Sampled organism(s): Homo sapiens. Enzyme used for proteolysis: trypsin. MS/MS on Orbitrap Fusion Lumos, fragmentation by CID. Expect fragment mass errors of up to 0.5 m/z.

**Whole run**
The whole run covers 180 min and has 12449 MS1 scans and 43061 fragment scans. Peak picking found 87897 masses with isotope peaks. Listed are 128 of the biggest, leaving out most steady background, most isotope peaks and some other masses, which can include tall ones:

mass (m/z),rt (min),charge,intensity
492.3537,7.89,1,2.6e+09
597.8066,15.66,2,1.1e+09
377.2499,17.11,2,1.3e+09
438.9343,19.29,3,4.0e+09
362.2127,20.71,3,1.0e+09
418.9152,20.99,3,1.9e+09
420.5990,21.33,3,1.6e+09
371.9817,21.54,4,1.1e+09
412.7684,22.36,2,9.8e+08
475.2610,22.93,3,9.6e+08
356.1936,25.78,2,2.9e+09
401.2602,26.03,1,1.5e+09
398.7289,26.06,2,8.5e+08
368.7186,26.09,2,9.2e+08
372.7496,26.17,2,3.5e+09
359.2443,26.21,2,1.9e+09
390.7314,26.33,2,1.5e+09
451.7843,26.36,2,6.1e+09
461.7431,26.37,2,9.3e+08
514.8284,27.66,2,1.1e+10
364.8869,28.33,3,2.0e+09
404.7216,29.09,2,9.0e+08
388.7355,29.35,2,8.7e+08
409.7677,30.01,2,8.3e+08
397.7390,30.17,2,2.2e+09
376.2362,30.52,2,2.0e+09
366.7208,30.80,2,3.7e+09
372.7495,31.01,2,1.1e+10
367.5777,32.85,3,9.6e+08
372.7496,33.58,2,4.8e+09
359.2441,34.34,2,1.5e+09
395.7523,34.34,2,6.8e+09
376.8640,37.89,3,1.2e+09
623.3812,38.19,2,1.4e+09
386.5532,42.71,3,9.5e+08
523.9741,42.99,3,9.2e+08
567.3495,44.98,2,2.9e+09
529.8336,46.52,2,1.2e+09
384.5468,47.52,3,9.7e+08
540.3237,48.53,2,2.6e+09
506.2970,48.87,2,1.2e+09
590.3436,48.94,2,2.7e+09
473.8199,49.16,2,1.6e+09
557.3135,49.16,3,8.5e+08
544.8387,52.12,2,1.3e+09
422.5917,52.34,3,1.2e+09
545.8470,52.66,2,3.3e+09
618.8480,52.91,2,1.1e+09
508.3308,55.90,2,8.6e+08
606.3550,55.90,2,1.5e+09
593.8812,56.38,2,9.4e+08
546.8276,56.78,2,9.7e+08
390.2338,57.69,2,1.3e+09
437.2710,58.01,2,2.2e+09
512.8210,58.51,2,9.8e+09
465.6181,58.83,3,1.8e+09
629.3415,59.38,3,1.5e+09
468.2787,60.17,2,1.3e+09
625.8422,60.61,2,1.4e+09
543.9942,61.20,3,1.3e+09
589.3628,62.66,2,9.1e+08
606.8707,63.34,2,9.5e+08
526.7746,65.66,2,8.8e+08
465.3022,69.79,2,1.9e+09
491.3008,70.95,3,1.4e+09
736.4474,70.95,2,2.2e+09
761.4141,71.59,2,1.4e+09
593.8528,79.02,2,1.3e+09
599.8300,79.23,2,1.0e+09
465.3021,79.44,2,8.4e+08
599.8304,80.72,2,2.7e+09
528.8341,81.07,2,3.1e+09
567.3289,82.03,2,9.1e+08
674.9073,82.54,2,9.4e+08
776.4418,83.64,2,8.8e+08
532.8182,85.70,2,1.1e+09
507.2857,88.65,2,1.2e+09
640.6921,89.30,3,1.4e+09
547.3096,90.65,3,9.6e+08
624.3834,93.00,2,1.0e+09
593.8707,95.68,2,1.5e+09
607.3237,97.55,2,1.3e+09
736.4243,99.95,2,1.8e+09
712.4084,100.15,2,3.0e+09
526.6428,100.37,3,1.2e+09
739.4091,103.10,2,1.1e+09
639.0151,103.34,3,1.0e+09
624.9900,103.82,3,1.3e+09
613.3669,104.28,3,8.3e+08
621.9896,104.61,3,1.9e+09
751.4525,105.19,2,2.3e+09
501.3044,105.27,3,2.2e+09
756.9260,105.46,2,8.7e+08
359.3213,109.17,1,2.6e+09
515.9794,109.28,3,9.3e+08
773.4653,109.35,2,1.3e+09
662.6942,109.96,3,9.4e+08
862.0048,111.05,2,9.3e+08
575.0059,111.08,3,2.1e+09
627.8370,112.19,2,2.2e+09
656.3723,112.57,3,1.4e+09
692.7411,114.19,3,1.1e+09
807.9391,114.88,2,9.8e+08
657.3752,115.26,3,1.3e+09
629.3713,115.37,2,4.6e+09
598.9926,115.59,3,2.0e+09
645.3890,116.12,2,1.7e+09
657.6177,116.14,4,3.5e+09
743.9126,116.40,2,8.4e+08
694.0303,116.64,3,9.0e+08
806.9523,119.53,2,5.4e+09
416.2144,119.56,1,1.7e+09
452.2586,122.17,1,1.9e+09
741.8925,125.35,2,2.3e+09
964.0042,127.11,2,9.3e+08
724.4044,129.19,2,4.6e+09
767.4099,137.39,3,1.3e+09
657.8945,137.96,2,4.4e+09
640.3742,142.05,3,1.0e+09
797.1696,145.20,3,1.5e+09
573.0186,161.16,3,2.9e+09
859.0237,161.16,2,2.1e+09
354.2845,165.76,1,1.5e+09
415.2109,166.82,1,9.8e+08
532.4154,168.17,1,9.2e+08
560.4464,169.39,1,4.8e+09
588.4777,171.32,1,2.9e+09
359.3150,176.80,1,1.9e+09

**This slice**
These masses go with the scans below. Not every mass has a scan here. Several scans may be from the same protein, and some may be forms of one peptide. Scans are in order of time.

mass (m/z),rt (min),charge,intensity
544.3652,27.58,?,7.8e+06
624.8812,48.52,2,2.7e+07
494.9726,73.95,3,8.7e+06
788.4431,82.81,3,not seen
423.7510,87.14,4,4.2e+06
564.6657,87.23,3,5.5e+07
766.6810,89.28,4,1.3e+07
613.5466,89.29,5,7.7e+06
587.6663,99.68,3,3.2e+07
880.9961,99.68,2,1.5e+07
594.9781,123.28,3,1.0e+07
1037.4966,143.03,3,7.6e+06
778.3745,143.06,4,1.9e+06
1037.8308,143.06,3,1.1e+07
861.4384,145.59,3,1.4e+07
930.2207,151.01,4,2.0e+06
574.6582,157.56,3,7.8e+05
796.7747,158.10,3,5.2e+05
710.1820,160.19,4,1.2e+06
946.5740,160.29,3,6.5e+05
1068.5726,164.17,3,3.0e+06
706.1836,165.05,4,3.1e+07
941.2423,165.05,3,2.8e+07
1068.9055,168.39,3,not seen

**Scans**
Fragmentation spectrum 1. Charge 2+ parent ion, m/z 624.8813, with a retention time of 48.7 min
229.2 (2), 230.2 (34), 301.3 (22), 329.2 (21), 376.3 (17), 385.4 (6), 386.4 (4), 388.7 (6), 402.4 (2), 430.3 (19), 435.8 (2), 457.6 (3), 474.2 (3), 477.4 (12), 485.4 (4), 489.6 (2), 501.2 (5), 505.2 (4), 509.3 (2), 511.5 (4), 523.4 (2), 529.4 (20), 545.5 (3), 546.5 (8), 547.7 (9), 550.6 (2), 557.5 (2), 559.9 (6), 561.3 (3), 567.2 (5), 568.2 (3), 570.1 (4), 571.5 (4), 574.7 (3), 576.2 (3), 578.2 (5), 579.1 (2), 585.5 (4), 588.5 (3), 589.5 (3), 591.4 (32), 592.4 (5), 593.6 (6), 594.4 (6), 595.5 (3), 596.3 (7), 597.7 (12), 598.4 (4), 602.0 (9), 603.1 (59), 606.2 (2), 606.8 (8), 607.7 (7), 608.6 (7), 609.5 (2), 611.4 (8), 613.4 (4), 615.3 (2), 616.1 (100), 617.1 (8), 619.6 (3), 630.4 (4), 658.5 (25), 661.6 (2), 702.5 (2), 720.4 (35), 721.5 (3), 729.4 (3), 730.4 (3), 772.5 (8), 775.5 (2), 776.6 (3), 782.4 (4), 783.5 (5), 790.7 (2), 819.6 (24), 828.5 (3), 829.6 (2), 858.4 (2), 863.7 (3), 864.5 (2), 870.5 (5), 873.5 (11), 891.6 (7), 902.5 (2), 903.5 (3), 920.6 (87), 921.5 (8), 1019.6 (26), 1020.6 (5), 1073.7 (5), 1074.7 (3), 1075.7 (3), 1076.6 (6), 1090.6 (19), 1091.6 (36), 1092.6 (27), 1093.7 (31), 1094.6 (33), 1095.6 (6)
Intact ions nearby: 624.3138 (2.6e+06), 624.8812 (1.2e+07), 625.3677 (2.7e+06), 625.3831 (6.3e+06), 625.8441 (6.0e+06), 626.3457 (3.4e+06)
Candidate: (+229.16)-VTVENTK(+229.16)
How sure: firm
Peak assignments: 376.3 y(1), 477.4 y(2), 591.4 y(3), 720.4 y(4), 819.6 y(5), 920.6 y(6), 329.2 b(1), 430.3 b(2), 529.4 b(3), 658.5 b(4), 772.5 b(5), 873.5 b(6), 702.5 y(4)-18, 902.5 y(6)-18, 903.5 y(6)-17, 301.3 a(1), 402.4 a(2), 616.1 parent-18^2, 592.4 y(3) 13C, 721.5 y(4) 13C, 921.5 y(6) 13C

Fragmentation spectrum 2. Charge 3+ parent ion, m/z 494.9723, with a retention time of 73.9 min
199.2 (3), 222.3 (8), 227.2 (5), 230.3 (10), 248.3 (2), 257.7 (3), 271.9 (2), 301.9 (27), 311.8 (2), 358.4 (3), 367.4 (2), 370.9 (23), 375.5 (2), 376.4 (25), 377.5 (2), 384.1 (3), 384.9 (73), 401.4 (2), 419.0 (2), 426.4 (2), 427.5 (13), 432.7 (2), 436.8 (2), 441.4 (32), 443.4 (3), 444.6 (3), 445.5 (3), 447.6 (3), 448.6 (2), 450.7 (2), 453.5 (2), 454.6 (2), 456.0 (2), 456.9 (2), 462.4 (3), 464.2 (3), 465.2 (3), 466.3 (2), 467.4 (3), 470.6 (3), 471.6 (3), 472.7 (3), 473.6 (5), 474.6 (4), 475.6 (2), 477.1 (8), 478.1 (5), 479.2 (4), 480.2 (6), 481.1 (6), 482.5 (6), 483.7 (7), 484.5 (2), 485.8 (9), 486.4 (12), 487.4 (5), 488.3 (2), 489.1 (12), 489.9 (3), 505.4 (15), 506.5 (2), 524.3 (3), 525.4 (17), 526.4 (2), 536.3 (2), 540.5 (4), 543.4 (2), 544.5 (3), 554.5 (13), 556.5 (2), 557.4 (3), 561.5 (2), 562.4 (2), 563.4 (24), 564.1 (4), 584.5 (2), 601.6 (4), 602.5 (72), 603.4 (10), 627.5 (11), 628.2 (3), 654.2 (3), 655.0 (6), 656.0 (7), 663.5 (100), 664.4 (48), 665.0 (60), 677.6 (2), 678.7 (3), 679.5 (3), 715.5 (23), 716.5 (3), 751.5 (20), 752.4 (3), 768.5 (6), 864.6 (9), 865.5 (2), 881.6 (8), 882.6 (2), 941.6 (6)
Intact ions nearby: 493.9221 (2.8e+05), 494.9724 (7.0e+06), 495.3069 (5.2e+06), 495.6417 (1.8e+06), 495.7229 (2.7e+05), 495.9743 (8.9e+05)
Candidate: (+229.16)-GRVPELPEK(+229.16)
How sure: firm
Peak assignments: 376.4 y(1), 505.4 y(2), 602.5 y(3), 301.9 y(3)^2, 715.5 y(4), 941.6 y(6), 443.4 b(2), 768.5 b(5), 384.9 b(5)^2, 881.6 b(6), 441.4 b(6)^2, 554.5 b(8)^2, 525.4 b(3)-17, 751.5 b(5)-17, 864.6 b(6)-17, 489.1 parent-18^3, 377.5 y(1) 13C, 506.5 y(2) 13C, 526.4 b(3)-17 13C, 603.4 y(3) 13C, 716.5 y(4) 13C, 752.4 b(5)-17 13C, 865.5 b(6)-17 13C, 882.6 b(6) 13C

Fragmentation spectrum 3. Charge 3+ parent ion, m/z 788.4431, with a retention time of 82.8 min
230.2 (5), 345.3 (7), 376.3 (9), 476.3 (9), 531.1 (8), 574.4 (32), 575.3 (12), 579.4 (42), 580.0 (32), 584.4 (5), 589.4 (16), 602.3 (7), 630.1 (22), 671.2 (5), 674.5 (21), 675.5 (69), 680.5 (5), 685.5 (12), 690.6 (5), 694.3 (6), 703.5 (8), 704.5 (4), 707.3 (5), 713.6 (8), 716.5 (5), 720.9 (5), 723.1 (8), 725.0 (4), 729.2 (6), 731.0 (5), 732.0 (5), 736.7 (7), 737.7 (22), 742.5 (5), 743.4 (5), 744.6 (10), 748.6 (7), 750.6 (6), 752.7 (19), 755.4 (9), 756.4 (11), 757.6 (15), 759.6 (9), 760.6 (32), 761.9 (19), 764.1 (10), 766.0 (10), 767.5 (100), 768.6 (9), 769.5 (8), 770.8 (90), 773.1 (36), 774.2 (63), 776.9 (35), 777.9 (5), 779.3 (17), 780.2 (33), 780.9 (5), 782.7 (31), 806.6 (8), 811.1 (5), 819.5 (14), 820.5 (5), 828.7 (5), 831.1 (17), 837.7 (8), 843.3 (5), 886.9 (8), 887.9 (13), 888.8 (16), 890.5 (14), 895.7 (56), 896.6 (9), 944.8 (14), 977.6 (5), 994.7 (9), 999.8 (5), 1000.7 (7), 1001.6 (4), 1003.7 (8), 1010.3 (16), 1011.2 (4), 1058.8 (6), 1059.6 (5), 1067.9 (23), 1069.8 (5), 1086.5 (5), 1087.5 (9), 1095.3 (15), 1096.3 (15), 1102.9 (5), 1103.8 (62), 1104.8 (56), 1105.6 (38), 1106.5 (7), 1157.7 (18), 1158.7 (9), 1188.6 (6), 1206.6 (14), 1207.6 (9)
Candidate: (+229.16)-DMITEASQTPK(+229.16)EPTK(+229.16)
How sure: firm
Peak assignments: 376.3 y(1), 574.4 y(3), 703.5 y(4), 1157.7 y(6), 579.4 y(6)^2, 737.7 y(9)^2, 773.1 y(10)^2, 837.7 y(11)^2, 887.9 y(12)^2, 944.8 y(13)^2, 1010.3 y(14)^2, 345.3 b(1), 476.3 b(2), 589.4 b(3), 690.6 b(4), 819.5 b(5), 890.5 b(6), 977.6 b(7), 1206.6 b(9), 831.1 b(11)^2, 895.7 b(12)^2, 994.7 b(14)^2, 764.1 y(10)-18^2, 1087.5 b(8)-18, 1188.6 b(9)-18, 630.1 y(7)^2 or y(13)^3, 782.7 parent-18^3, 575.3 y(3) 13C, 704.5 y(4) 13C, 820.5 b(5) 13C, 1158.7 y(6) 13C, 1207.6 b(9) 13C

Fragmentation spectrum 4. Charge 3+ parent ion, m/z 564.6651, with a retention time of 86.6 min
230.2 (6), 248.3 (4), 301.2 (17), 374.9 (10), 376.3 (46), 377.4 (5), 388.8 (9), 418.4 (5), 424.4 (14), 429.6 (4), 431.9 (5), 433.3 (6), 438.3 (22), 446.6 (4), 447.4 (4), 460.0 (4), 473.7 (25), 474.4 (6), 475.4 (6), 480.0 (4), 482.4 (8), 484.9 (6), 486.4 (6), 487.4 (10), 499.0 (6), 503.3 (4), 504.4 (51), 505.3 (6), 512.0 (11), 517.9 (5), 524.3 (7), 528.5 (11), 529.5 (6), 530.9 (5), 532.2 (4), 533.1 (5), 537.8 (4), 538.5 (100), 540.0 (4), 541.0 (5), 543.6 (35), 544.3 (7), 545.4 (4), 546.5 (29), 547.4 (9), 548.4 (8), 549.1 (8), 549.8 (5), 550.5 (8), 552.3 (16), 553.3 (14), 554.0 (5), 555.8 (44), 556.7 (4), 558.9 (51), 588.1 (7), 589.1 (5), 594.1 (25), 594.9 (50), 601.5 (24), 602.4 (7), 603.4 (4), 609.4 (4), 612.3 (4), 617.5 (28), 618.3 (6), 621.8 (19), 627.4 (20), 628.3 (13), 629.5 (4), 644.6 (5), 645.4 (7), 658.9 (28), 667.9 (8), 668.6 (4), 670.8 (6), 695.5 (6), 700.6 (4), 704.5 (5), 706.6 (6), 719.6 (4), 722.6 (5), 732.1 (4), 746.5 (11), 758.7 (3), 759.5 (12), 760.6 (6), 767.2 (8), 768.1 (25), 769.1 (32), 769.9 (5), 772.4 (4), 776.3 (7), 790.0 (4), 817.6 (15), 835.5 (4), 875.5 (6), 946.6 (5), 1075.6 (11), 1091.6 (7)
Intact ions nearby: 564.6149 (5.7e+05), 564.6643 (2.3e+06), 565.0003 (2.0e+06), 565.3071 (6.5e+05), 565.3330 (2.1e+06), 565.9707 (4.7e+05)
Candidate: (+229.16)-RENFVAEIQK(+229.16)
How sure: firm
Peak assignments: 376.3 y(1), 504.4 y(2), 617.5 y(3), 746.5 y(4), 817.6 y(5), 388.8 b(4)^2, 875.5 b(5), 438.3 b(5)^2, 946.6 b(6), 473.7 b(6)^2, 1075.6 b(7), 538.5 b(7)^2, 594.9 b(8)^2, 658.9 b(9)^2, 759.5 b(4)-17, 601.5 a(3), 487.4 a(2) or y(2)-17, 558.9 parent-18^3, 377.4 y(1) 13C, 505.3 y(2) 13C, 618.3 y(3) 13C, 760.6 b(4)-17 13C

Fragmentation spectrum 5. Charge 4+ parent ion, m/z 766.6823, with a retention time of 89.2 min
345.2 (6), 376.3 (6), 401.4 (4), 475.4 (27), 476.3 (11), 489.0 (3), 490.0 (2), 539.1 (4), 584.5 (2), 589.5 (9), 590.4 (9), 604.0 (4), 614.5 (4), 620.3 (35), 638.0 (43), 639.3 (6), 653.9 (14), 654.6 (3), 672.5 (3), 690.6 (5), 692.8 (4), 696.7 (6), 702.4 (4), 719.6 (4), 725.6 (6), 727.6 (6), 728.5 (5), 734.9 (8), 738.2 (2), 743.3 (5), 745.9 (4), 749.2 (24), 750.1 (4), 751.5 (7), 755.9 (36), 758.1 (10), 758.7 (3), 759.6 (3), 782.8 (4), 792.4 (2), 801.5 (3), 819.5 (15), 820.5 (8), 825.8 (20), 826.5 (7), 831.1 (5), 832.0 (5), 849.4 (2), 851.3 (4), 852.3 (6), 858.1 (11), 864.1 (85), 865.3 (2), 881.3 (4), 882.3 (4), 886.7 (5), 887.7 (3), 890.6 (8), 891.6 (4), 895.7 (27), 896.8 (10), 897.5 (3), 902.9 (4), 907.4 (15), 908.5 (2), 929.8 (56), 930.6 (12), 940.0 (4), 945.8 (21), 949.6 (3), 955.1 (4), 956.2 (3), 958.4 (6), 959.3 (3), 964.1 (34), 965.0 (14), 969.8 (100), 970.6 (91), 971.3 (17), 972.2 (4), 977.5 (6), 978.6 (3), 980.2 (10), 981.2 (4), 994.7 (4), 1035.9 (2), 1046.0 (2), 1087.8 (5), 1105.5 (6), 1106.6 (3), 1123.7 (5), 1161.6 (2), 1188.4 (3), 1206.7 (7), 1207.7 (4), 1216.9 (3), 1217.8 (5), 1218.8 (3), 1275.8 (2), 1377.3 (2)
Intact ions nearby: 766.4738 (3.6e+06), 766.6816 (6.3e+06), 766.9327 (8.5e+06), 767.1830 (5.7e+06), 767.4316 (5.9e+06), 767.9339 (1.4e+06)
Relative to scan 3, the neutral mass is about 700.39 Da heavier. Shared peaks include scan 3's b(1), b(3), b(5), b(6), b(7), b(9), b(12)^2 and y(1). Shifted by that mass, divided by the ion's charge: scan 3's y(6)^2 to 929.8 (y(10)^2 here).
Candidate: (+229.16)-DMITEASQTPK(+229.16)EPTK(+229.16)EDVK(+229.16)
How sure: firm
Peak assignments: 376.3 y(1), 475.4 y(2), 719.6 y(4), 638.0 y(7)^2, 929.8 y(10)^2, 620.3 y(10)^3, 980.2 y(11)^2, 653.9 y(11)^3, 749.2 y(14)^3, 907.4 y(18)^3, 345.2 b(1), 589.5 b(3), 819.5 b(5), 890.6 b(6), 977.5 b(7), 1105.5 b(8), 1206.7 b(9), 895.7 b(12)^2, 864.1 b(17)^3, 971.3 y(11)-18^2, 801.5 b(5)-18, 825.8 b(16)^3 or y(16)^3, 820.5 b(5) 13C, 891.6 b(6) 13C, 978.6 b(7) 13C, 1106.6 b(8) 13C, 1207.7 b(9) 13C

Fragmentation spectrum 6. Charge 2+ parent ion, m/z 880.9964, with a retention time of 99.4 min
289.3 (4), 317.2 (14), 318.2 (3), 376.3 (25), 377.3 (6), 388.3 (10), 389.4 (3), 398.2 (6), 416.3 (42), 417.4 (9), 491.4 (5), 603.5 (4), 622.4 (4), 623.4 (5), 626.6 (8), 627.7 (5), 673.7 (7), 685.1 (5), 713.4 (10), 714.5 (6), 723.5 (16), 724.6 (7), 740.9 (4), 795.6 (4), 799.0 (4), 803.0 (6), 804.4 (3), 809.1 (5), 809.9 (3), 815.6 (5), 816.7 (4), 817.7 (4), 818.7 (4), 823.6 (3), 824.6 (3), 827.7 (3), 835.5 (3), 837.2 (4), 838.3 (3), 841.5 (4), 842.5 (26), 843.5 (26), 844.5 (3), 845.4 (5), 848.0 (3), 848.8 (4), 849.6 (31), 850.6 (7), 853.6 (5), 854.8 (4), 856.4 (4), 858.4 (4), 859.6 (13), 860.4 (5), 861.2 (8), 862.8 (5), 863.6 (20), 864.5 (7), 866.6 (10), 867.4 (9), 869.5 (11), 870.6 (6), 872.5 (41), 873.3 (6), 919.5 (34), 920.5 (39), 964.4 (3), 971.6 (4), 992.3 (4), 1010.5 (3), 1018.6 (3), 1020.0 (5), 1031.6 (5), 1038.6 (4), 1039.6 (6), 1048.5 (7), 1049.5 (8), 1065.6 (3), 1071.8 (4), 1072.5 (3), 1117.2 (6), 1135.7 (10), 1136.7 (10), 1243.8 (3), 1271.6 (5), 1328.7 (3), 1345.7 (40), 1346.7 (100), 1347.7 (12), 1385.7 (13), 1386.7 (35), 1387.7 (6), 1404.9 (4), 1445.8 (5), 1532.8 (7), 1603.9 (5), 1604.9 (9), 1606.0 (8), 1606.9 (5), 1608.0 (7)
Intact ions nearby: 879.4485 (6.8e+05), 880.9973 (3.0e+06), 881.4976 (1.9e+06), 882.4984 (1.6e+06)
Candidate: (+229.16)-SVPLSEPVTMDK(+229.16)
How sure: firm
Peak assignments: 376.3 y(1), 491.4 y(2), 622.4 y(3), 723.5 y(4), 919.5 y(6), 1048.5 y(7), 1135.7 y(8), 1345.7 y(10), 317.2 b(1), 416.3 b(2), 713.4 b(5), 842.5 b(6), 1038.6 b(8), 1385.7 b(11), 804.4 y(5)-18, 1031.6 y(7)-17, 1328.7 y(10)-17, 398.2 b(2)-18, 289.3 a(1), 388.3 a(2), 377.3 y(1) 13C, 417.4 b(2) 13C, 714.5 b(5) 13C, 724.6 y(4) 13C

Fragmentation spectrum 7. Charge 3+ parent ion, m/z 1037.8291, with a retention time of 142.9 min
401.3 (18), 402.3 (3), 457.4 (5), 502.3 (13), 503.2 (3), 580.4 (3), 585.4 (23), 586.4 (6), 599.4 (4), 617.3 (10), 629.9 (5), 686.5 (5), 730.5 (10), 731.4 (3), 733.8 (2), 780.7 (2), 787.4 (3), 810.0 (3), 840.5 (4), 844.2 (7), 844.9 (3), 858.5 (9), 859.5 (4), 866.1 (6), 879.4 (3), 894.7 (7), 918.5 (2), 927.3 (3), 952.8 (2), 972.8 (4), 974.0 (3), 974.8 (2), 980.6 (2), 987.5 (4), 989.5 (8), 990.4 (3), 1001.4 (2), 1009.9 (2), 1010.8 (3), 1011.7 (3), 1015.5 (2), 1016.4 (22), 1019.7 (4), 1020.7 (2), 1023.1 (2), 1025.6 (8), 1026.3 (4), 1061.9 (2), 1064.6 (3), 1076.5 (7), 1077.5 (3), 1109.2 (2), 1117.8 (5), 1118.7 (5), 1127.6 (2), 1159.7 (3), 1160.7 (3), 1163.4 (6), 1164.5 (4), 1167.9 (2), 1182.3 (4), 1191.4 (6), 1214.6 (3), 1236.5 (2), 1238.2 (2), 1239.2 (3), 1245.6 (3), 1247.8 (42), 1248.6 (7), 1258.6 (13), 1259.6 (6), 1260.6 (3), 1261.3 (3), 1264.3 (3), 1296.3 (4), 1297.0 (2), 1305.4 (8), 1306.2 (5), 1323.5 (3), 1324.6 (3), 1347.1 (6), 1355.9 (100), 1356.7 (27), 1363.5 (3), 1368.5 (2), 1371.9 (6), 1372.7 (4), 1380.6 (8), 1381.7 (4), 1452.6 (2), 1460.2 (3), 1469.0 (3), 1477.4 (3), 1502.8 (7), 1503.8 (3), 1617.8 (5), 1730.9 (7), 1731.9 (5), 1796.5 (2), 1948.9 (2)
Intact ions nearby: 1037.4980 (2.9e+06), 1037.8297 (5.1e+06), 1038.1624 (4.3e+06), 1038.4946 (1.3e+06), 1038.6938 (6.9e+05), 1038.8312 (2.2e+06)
Candidate: (+229.16)-AGVQPGTFDGVLMDLGC(+57.02)SSMQLDTPER via the M+1 peak
How sure: firm
Peak assignments: 401.3 y(3), 502.3 y(4), 617.3 y(5), 730.5 y(6), 858.5 y(7), 989.5 y(8), 1076.5 y(9), 1323.5 y(11), 1380.6 y(12), 457.4 b(3), 585.4 b(4), 840.5 b(7), 987.5 b(8), 1159.7 b(10), 1258.6 b(11), 1371.9 b(12), 1502.8 b(13), 1617.8 b(14), 1730.9 b(15), 866.1 b(15)^2, 894.7 b(16)^2, 1247.8 b(22)^2, 1305.4 b(23)^2, 1355.9 b(24)^2, 599.4 y(5)-18, 402.3 y(3) 13C, 503.2 y(4) 13C, 586.4 b(4) 13C, 731.4 y(6) 13C, 859.5 y(7) 13C, 990.4 y(8) 13C, 1077.5 y(9) 13C, 1259.6 b(11) 13C, 1324.6 y(11) 13C, 1372.7 b(12) 13C, 1381.7 y(12) 13C, 1503.8 b(13) 13C, 1731.9 b(15) 13C

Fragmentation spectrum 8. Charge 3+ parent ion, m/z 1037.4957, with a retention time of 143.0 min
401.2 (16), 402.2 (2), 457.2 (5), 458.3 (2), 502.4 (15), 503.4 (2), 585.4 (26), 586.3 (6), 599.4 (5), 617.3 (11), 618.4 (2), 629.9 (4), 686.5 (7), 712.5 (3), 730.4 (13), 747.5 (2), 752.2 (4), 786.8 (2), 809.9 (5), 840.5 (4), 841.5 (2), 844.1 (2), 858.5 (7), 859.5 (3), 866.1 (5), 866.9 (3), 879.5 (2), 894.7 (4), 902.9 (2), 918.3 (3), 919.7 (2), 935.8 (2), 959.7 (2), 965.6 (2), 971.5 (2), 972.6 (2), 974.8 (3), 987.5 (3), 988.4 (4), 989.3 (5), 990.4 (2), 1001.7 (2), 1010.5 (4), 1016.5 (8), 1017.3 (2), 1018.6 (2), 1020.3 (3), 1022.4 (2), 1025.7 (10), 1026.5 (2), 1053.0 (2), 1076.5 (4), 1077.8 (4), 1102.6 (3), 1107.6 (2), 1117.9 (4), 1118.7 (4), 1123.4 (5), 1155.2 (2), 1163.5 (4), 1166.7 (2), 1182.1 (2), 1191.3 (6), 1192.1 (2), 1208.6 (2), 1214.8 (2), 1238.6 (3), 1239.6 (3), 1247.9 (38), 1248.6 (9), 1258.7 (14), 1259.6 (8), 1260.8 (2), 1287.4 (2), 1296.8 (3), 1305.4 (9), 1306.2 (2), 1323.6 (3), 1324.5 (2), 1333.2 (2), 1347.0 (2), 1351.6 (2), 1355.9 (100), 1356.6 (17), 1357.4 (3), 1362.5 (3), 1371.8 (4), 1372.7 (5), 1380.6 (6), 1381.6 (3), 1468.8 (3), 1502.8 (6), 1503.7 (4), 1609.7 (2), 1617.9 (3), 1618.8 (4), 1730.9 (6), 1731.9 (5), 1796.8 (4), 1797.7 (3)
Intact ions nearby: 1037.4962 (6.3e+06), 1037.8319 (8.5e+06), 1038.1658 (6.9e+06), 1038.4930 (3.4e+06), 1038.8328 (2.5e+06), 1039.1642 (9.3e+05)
Candidate: (+229.16)-AGVQPGTFDGVLMDLGC(+57.02)SSMQLDTPER
How sure: firm
Peak assignments: 401.2 y(3), 502.4 y(4), 617.3 y(5), 730.4 y(6), 858.5 y(7), 1076.5 y(9), 1163.5 y(10), 1323.6 y(11), 1380.6 y(12), 457.2 b(3), 585.4 b(4), 840.5 b(7), 987.5 b(8), 1102.6 b(9), 1258.7 b(11), 1371.8 b(12), 1502.8 b(13), 1617.9 b(14), 1730.9 b(15), 866.1 b(15)^2, 1247.9 b(22)^2, 1305.4 b(23)^2, 1355.9 b(24)^2, 1468.8 b(26)^2, 599.4 y(5)-18, 712.5 y(6)-18, 971.5 y(8)-18, 1238.6 b(22)-18^2, 402.2 y(3) 13C, 503.4 y(4) 13C, 586.3 b(4) 13C, 618.4 y(5) 13C, 841.5 b(7) 13C, 859.5 y(7) 13C, 1259.6 b(11) 13C, 1324.5 y(11) 13C, 1381.6 y(12) 13C, 1503.7 b(13) 13C, 1731.9 b(15) 13C

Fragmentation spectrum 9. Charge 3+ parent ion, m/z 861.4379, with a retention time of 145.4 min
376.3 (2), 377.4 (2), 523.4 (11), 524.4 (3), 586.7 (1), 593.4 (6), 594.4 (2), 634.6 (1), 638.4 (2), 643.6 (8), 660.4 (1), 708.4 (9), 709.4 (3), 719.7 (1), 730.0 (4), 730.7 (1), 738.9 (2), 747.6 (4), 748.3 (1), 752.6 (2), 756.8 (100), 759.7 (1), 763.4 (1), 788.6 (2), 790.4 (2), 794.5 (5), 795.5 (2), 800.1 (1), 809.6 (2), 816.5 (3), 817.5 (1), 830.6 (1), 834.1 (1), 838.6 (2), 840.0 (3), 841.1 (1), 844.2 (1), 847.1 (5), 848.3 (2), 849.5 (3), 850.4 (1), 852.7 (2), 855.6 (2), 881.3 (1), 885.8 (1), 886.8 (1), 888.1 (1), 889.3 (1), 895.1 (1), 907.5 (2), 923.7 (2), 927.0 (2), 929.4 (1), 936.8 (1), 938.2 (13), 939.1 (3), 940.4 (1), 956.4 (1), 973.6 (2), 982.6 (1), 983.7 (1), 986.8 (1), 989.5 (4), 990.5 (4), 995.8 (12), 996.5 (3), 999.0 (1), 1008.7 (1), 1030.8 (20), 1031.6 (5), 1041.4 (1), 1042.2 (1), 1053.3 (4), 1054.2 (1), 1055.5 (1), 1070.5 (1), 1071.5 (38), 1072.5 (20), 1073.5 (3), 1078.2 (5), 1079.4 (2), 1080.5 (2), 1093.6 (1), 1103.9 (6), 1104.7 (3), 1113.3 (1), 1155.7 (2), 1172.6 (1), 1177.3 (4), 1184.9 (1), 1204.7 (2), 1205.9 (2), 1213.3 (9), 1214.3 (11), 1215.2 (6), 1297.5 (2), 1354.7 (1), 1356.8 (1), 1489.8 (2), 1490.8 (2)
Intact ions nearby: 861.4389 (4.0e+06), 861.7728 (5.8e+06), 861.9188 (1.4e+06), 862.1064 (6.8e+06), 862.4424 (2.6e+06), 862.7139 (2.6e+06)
Candidate: unassigned

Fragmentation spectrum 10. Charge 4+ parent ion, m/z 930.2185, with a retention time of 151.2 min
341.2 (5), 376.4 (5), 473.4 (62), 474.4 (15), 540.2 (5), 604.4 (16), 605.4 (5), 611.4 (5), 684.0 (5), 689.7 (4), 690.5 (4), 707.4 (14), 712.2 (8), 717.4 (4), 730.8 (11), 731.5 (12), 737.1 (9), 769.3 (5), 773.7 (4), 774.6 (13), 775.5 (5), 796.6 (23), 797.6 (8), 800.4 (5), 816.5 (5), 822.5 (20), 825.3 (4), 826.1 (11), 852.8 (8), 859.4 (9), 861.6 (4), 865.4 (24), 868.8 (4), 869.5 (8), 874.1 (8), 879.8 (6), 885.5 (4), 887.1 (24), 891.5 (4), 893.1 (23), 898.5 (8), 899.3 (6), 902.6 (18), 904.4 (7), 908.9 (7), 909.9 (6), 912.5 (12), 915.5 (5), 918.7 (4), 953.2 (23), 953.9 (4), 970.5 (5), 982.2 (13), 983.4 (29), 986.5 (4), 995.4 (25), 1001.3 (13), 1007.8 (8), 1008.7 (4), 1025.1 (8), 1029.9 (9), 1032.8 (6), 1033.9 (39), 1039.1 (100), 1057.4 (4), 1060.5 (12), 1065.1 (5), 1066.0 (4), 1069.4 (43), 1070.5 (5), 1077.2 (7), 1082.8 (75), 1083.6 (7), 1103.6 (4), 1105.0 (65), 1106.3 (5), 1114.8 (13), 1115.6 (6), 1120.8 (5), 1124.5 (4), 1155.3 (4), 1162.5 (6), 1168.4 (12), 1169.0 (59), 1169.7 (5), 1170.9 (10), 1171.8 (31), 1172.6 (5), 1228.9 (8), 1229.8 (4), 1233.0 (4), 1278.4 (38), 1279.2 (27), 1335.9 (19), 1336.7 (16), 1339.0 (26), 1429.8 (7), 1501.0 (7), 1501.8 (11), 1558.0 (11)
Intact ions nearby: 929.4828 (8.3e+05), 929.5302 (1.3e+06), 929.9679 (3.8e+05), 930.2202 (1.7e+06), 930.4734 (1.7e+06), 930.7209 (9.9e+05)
Candidate: (+229.16)-EDQQDEEK(+229.16)MPDPLDVIDVDWSGLMPK(+229.16) via the M+1 peak
How sure: fair
Alternatives: (+229.16)-EDQQ(+0.98)DEEK(+229.16)MPDPLDVIDVDWSGLMPK(+229.16), speculative; (+229.16)-EDQ(+0.98)QDEEK(+229.16)MPDPLDVIDVDWSGLMPK(+229.16), speculative
Peak assignments for the leading candidate: 376.4 y(1), 473.4 y(2), 604.4 y(3), 717.4 y(4), 774.6 y(5), 861.6 y(6), 852.8 y(13)^2, 1103.6 b(7), 730.8 b(8)^2, 796.6 b(9)^2, 902.6 b(11)^2, 1007.8 b(13)^2, 1065.1 b(14)^2, 1114.8 b(15)^2, 1170.9 b(16)^2, 1278.4 b(18)^2, 1335.9 b(19)^2, 1501.0 b(22)^2, 605.4 y(3) 13C, 775.5 y(5) 13C

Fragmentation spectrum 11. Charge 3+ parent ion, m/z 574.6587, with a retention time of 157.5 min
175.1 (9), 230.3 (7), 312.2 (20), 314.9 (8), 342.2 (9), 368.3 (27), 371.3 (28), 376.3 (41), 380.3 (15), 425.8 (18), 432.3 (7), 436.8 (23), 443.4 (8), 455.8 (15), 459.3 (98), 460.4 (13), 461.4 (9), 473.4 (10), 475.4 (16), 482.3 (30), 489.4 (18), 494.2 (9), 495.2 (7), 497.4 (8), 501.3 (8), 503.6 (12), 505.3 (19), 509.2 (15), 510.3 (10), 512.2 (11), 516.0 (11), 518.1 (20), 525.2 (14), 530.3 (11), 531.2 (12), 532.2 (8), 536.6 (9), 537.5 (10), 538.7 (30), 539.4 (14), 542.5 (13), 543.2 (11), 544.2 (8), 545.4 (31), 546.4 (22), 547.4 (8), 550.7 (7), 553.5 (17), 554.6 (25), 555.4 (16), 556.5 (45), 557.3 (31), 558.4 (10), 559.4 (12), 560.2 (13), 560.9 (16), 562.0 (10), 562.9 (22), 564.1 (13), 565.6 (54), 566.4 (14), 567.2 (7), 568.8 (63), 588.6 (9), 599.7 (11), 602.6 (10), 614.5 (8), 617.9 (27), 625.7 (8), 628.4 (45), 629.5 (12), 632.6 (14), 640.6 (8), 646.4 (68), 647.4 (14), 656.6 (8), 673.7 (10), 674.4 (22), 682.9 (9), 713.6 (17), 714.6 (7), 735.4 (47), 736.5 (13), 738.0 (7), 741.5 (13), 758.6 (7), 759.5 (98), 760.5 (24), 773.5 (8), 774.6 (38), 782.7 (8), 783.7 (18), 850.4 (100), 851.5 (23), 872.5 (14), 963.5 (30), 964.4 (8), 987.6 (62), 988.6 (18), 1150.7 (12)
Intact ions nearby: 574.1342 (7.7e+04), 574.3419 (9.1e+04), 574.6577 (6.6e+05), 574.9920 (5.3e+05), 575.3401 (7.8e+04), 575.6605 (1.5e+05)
Candidate: (+229.16)-MALTLLDYLFHR
How sure: firm
Peak assignments: 175.1 y(1), 312.2 y(2), 459.3 y(3), 230.3 y(3)^2, 735.4 y(5), 368.3 y(5)^2, 850.4 y(6), 425.8 y(6)^2, 963.5 y(7), 482.3 y(7)^2, 538.7 y(8)^2, 432.3 b(2), 545.4 b(3), 646.4 b(4), 759.5 b(5), 872.5 b(6), 436.8 b(6)^2, 987.6 b(7), 1150.7 b(8), 632.6 b(9)^2, 774.6 b(11)^2, 628.4 b(4)-18, 741.5 b(5)-18, 568.8 parent-18^3, 460.4 y(3) 13C, 629.5 b(4)-18 13C, 647.4 b(4) 13C, 736.5 y(5) 13C, 760.5 b(5) 13C, 851.5 y(6) 13C, 964.4 y(7) 13C, 988.6 b(7) 13C

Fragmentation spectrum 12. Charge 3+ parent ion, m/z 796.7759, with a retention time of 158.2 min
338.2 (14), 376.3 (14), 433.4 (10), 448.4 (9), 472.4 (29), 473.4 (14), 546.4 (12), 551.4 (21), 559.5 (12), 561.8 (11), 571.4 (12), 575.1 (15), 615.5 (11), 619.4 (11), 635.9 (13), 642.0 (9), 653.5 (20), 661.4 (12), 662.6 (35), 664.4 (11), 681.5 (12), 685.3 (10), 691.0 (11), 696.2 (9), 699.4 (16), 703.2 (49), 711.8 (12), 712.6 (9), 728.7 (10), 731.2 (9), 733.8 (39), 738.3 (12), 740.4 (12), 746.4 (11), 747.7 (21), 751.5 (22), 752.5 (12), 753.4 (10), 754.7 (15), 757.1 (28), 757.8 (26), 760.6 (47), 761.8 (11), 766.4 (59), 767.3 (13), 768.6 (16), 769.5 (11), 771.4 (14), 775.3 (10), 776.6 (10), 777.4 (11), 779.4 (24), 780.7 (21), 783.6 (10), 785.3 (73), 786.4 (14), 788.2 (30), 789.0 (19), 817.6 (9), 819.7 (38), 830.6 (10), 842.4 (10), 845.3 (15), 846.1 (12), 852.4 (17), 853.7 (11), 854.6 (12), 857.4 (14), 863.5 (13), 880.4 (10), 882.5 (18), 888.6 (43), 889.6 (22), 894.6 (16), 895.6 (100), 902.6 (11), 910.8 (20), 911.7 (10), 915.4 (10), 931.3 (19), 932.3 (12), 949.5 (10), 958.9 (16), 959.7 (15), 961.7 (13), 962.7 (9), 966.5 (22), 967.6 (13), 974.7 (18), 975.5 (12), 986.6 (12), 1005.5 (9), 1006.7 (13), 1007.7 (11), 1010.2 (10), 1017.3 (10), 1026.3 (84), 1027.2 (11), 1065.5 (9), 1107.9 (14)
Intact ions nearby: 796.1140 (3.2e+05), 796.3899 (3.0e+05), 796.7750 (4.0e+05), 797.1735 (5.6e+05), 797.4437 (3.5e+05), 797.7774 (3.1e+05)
Candidate: (+229.16)-TAVFVTIFNTVNTSLNVYR
How sure: good
Peak assignments: 338.2 y(2), 551.4 y(4), 664.4 y(5), 751.5 y(6), 852.4 y(7), 966.5 y(8), 1065.5 y(9), 961.7 b(7), 662.6 b(10)^2, 819.7 b(13)^2, 1026.3 b(17)^2, 1107.9 b(18)^2, 703.2 b(11)-18^2, 752.5 y(6) 13C, 962.7 b(7) 13C, 967.6 y(8) 13C

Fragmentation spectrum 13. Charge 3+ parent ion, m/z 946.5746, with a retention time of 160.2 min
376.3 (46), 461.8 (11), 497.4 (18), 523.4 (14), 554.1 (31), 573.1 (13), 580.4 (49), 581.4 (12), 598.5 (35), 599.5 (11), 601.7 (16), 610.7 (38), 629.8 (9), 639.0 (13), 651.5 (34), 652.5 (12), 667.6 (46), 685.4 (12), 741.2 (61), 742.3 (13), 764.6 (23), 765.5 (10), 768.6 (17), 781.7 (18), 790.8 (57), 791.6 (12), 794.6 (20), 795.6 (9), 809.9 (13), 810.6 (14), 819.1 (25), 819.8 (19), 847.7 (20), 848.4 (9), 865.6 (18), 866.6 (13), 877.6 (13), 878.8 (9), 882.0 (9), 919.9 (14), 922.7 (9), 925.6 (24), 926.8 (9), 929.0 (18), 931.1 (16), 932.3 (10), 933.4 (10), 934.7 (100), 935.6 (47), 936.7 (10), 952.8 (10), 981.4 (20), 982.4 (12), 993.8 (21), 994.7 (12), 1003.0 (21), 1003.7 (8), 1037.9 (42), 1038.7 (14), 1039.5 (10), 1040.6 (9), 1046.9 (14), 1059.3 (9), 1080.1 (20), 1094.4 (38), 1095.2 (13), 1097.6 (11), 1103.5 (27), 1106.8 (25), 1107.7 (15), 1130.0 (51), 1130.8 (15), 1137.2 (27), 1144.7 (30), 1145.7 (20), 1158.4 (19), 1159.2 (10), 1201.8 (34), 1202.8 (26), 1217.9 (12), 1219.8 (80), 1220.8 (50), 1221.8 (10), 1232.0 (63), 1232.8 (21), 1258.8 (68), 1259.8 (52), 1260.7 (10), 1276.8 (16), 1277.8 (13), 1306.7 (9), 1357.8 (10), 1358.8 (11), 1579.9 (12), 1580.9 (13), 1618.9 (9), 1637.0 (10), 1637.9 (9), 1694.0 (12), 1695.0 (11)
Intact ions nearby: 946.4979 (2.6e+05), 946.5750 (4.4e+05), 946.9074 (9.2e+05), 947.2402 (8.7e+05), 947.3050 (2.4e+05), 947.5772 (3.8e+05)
Candidate: (+229.16)-LAALPVAGALIGGM(+15.99)VGGPIGLLAGFK(+229.16)
How sure: firm
Peak assignments: 376.3 y(1), 523.4 y(2), 580.4 y(3), 651.5 y(4), 764.6 y(5), 877.6 y(6), 934.7 y(7), 1144.7 y(9), 573.1 y(9)^2, 1201.8 y(10), 1258.8 y(11), 1357.8 y(12), 1618.9 y(15), 598.5 b(4), 794.6 b(6), 865.6 b(7), 922.7 b(8), 993.8 b(9), 1106.8 b(10), 554.1 b(10)^2, 1219.8 b(11), 1276.8 b(12), 667.6 b(13)^2, 741.2 b(14)^2, 1579.9 b(15), 790.8 b(15)^2, 1637.0 b(16), 819.1 b(16)^2, 1694.0 b(17), 952.8 b(19)^2, 981.4 b(20)^2, 1037.9 b(21)^2, 1094.4 b(22)^2, 1130.0 b(23)^2, 1158.4 b(24)^2, 1232.0 b(25)^2, 781.7 y(14)^2 or b(15)-18^2, 809.9 y(15)^2 or b(16)-18^2, 847.7 b(17)^2 or b(7)-18, 581.4 y(3) 13C, 599.5 b(4) 13C, 652.5 y(4) 13C, 765.5 y(5) 13C, 795.6 b(6) 13C, 878.8 y(6) 13C, 935.6 y(7) 13C, 994.7 b(9) 13C, 1107.7 b(10) 13C, 1145.7 y(9) 13C, 1202.8 y(10) 13C, 1220.8 b(11) 13C, 1259.8 y(11) 13C, 1277.8 b(12) 13C, 1358.8 y(12) 13C, 1580.9 b(15) 13C, 1637.9 b(16) 13C, 1695.0 b(17) 13C

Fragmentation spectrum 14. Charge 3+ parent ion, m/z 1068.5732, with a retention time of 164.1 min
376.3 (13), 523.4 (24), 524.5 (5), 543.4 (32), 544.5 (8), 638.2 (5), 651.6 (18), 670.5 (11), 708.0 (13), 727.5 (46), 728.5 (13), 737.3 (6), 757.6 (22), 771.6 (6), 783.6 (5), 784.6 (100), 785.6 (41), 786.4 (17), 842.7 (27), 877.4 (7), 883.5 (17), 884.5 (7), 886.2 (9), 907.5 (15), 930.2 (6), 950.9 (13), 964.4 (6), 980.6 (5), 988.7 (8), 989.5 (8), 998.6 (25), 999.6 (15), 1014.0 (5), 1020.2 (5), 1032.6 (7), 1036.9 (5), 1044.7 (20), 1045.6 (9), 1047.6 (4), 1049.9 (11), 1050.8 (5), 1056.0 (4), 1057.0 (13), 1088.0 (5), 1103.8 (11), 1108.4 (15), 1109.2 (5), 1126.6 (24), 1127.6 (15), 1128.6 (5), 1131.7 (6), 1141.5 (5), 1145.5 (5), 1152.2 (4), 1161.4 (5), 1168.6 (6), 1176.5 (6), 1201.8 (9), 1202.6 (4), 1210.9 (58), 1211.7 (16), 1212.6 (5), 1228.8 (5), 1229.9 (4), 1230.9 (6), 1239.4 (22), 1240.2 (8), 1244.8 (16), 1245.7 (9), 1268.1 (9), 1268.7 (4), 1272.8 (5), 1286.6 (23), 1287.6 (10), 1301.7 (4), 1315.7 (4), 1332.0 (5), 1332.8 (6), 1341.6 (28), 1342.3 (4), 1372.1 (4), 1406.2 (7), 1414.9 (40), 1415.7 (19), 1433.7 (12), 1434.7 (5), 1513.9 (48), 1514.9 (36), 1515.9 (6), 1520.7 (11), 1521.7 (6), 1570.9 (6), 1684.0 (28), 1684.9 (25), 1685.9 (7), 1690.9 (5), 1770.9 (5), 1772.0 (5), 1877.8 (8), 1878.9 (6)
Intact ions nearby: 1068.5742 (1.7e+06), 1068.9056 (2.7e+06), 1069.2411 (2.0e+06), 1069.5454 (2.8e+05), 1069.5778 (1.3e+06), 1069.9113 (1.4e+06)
Candidate: (+229.16)-ISIPMC(+57.02)LSLGLVGLSFC(+57.02)GADVGGFFK(+229.16)
How sure: firm
Peak assignments: 376.3 y(1), 523.4 y(2), 670.5 y(3), 727.5 y(4), 784.6 y(5), 883.5 y(6), 998.6 y(7), 1126.6 y(9), 1286.6 y(10), 1433.7 y(11), 1520.7 y(12), 1690.9 y(14), 543.4 b(3), 771.6 b(5), 1044.7 b(7), 1131.7 b(8), 1244.8 b(9), 1301.7 b(10), 651.6 b(10)^2, 708.0 b(11)^2, 1513.9 b(12), 757.6 b(12)^2, 1570.9 b(13), 1684.0 b(14), 842.7 b(14)^2, 1770.9 b(15), 886.2 b(15)^2, 1103.8 b(19)^2, 1210.9 b(21)^2, 1239.4 b(22)^2, 1268.1 b(23)^2, 1341.6 b(24)^2, 1268.7 y(10)-18, 1152.2 b(20)-18^2, 1201.8 b(21)-18^2, 1414.9 b(25)^2 or b(11), 524.5 y(2) 13C, 544.5 b(3) 13C, 728.5 y(4) 13C, 785.6 y(5) 13C, 884.5 y(6) 13C, 999.6 y(7) 13C, 1045.6 b(7) 13C, 1127.6 y(9) 13C, 1245.7 b(9) 13C, 1287.6 y(10) 13C, 1434.7 y(11) 13C, 1514.9 b(12) 13C, 1521.7 y(12) 13C, 1684.9 b(14) 13C, 1772.0 b(15) 13C

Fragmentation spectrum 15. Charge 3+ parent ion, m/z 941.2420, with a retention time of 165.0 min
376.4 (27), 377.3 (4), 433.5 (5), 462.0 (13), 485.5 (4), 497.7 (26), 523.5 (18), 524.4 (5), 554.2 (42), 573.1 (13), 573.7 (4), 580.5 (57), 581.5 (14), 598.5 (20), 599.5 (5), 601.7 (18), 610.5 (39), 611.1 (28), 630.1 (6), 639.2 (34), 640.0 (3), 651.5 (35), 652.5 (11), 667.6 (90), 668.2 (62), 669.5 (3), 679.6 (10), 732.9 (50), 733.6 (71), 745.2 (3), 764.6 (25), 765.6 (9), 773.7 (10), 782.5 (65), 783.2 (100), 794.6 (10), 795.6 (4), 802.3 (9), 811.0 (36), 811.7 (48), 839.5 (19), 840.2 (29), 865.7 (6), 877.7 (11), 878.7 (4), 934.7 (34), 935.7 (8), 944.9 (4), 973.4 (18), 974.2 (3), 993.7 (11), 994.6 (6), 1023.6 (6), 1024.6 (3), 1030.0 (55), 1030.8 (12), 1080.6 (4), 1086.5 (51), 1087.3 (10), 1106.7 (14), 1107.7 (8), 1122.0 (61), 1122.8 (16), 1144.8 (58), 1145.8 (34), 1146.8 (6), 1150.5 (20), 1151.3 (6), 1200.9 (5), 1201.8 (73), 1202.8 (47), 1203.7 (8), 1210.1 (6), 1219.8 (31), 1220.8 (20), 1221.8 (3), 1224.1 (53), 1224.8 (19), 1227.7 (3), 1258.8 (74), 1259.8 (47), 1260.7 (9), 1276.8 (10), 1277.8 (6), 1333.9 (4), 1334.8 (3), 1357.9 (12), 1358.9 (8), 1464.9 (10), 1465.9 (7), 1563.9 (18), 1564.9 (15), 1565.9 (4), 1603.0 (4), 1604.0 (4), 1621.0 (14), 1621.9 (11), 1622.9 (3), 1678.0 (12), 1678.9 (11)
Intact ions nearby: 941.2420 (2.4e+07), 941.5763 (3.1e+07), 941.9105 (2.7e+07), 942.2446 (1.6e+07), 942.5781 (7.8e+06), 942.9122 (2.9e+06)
Relative to scan 13, the neutral mass is about 16.00 Da lighter. Recurring here: scan 13's y(5), y(6), y(7), y(9), y(9)^2, y(10), y(11) and y(12). Shifted by that mass, divided by the ion's charge: that scan's b(14)^2 to 732.9, b(15) to 1563.9, b(15)^2 to 782.5, b(16) to 1621.0, b(16)^2 to 811.0.
Candidate: (+229.16)-LAALPVAGALIGGMVGGPIGLLAGFK(+229.16)
How sure: firm
Peak assignments: 376.4 y(1), 523.5 y(2), 580.5 y(3), 651.5 y(4), 764.6 y(5), 877.7 y(6), 934.7 y(7), 1144.8 y(9), 573.1 y(9)^2, 1201.8 y(10), 1258.8 y(11), 1357.9 y(12), 679.6 y(12)^2, 745.2 y(13)^2, 1603.0 y(15), 485.5 b(3), 598.5 b(4), 794.6 b(6), 865.7 b(7), 462.0 b(8)^2, 993.7 b(9), 1106.7 b(10), 1219.8 b(11), 1276.8 b(12), 1333.9 b(13), 667.6 b(13)^2, 1464.9 b(14), 732.9 b(14)^2, 1563.9 b(15), 782.5 b(15)^2, 1621.0 b(16), 811.0 b(16)^2, 1678.0 b(17), 839.5 b(17)^2, 944.9 b(19)^2, 973.4 b(20)^2, 1030.0 b(21)^2, 1086.5 b(22)^2, 1122.0 b(23)^2, 1150.5 b(24)^2, 1224.1 b(25)^2, 773.7 y(14)^2 or b(15)-18^2, 802.3 y(15)^2 or b(16)-18^2, 377.3 y(1) 13C, 581.5 y(3) 13C, 599.5 b(4) 13C, 652.5 y(4) 13C, 765.6 y(5) 13C, 795.6 b(6) 13C, 878.7 y(6) 13C, 935.7 y(7) 13C, 994.6 b(9) 13C, 1107.7 b(10) 13C, 1145.8 y(9) 13C, 1202.8 y(10) 13C, 1220.8 b(11) 13C, 1259.8 y(11) 13C, 1277.8 b(12) 13C, 1334.8 b(13) 13C, 1358.9 y(12) 13C, 1465.9 b(14) 13C, 1564.9 b(15) 13C, 1604.0 y(15) 13C, 1621.9 b(16) 13C, 1678.9 b(17) 13C

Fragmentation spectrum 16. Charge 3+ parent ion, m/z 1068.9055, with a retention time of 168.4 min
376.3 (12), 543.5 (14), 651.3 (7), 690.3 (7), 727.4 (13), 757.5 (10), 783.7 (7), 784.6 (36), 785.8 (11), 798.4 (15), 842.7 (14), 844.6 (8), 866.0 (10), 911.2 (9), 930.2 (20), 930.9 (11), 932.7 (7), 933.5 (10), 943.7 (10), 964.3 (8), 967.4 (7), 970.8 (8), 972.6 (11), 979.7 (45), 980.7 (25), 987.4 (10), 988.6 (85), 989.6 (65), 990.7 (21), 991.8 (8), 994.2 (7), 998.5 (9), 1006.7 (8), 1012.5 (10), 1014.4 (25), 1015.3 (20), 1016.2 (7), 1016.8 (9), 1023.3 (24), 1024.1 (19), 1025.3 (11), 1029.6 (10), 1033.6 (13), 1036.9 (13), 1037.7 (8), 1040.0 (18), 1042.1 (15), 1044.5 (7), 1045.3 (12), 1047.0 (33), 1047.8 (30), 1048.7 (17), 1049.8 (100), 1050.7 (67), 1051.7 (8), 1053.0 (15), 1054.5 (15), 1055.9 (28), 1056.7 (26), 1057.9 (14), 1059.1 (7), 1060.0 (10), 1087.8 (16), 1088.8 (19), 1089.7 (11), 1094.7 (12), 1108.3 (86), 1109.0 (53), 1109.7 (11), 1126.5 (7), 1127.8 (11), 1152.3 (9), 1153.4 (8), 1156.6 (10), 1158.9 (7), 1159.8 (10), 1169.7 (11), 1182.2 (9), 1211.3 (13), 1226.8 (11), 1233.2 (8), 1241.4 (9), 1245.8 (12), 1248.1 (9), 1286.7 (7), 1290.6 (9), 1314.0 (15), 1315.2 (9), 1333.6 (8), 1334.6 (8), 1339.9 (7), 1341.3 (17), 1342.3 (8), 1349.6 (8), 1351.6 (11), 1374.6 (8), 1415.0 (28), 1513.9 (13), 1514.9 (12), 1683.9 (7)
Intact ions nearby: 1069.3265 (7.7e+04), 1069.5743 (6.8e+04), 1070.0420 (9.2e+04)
Candidate: (+229.16)-ISIPMC(+57.02)LSLGLVGLSFC(+57.02)GADVGGFFK(+229.16) via the M+1 peak
How sure: firm
Peak assignments: 376.3 y(1), 727.4 y(4), 784.6 y(5), 998.5 y(7), 1126.5 y(9), 1286.7 y(10), 543.5 b(3), 1044.5 b(7), 651.3 b(10)^2, 1513.9 b(12), 1683.9 b(14), 842.7 b(14)^2, 1040.0 b(17)^2, 1341.3 b(24)^2, 1094.7 b(19)-18^2, 1415.0 b(25)^2 or b(11), 1514.9 b(12) 13C

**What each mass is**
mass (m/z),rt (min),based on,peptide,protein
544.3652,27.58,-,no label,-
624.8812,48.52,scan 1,(+229.16)-VTVENTK(+229.16),ZC3H13
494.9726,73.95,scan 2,(+229.16)-GRVPELPEK(+229.16),ZC3H13
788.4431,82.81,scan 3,(+229.16)-DMITEASQTPK(+229.16)EPTK(+229.16),MRPL58
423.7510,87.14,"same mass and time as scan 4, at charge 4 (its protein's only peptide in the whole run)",(+229.16)-RENFVAEIQK(+229.16),HARS2 (rests on one peptide)
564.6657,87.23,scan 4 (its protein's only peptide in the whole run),(+229.16)-RENFVAEIQK(+229.16),HARS2 (rests on one peptide)
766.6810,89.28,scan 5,(+229.16)-DMITEASQTPK(+229.16)EPTK(+229.16)EDVK(+229.16),MRPL58
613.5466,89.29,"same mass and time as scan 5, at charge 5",(+229.16)-DMITEASQTPK(+229.16)EPTK(+229.16)EDVK(+229.16),MRPL58
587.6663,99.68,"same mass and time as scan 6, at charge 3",(+229.16)-SVPLSEPVTMDK(+229.16),AQR
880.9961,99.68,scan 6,(+229.16)-SVPLSEPVTMDK(+229.16),AQR
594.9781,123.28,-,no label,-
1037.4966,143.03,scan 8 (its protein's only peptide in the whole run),(+229.16)-AGVQPGTFDGVLMDLGC(+57.02)SSMQLDTPER,METTL15 (or a close relative) (rests on one peptide)
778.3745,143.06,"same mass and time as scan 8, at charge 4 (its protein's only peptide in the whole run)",(+229.16)-AGVQPGTFDGVLMDLGC(+57.02)SSMQLDTPER,METTL15 (or a close relative) (rests on one peptide)
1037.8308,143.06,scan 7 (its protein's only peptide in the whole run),(+229.16)-AGVQPGTFDGVLMDLGC(+57.02)SSMQLDTPER via the M+1 peak,METTL15 (or a close relative) (rests on one peptide)
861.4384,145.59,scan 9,no label,-
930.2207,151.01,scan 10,(+229.16)-EDQQDEEK(+229.16)MPDPLDVIDVDWSGLMPK(+229.16) via the M+1 peak (modification uncertain),ZC3H13
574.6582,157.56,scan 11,(+229.16)-MALTLLDYLFHR,BANP
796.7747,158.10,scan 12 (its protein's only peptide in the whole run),(+229.16)-TAVFVTIFNTVNTSLNVYR,TIMMDC1 (rests on one peptide)
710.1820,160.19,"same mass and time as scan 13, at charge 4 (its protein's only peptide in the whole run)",(+229.16)-LAALPVAGALIGGM(+15.99)VGGPIGLLAGFK(+229.16),STX17 (rests on one peptide)
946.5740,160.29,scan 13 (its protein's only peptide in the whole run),(+229.16)-LAALPVAGALIGGM(+15.99)VGGPIGLLAGFK(+229.16),STX17 (rests on one peptide)
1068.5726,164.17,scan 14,(+229.16)-ISIPMC(+57.02)LSLGLVGLSFC(+57.02)GADVGGFFK(+229.16),GANAB
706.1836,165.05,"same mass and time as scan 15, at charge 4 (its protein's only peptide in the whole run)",(+229.16)-LAALPVAGALIGGMVGGPIGLLAGFK(+229.16),STX17 (rests on one peptide)
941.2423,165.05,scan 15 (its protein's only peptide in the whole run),(+229.16)-LAALPVAGALIGGMVGGPIGLLAGFK(+229.16),STX17 (rests on one peptide)
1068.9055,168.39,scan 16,(+229.16)-ISIPMC(+57.02)LSLGLVGLSFC(+57.02)GADVGGFFK(+229.16) via the M+1 peak,GANAB

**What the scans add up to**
- Scans 1, 2 and 10: 3 peptides of Zinc finger CCCH domain-containing protein 13 (ZC3H13, Q5T200). These scans cover residues 8-14, 565-573 and 1481-1506 of its 1668 residues.
- Scans 3 and 5: 2 peptides of Large ribosomal subunit protein mL62 (MRPL58, Q14197). These scans cover residues 156-174 of its 206 residues.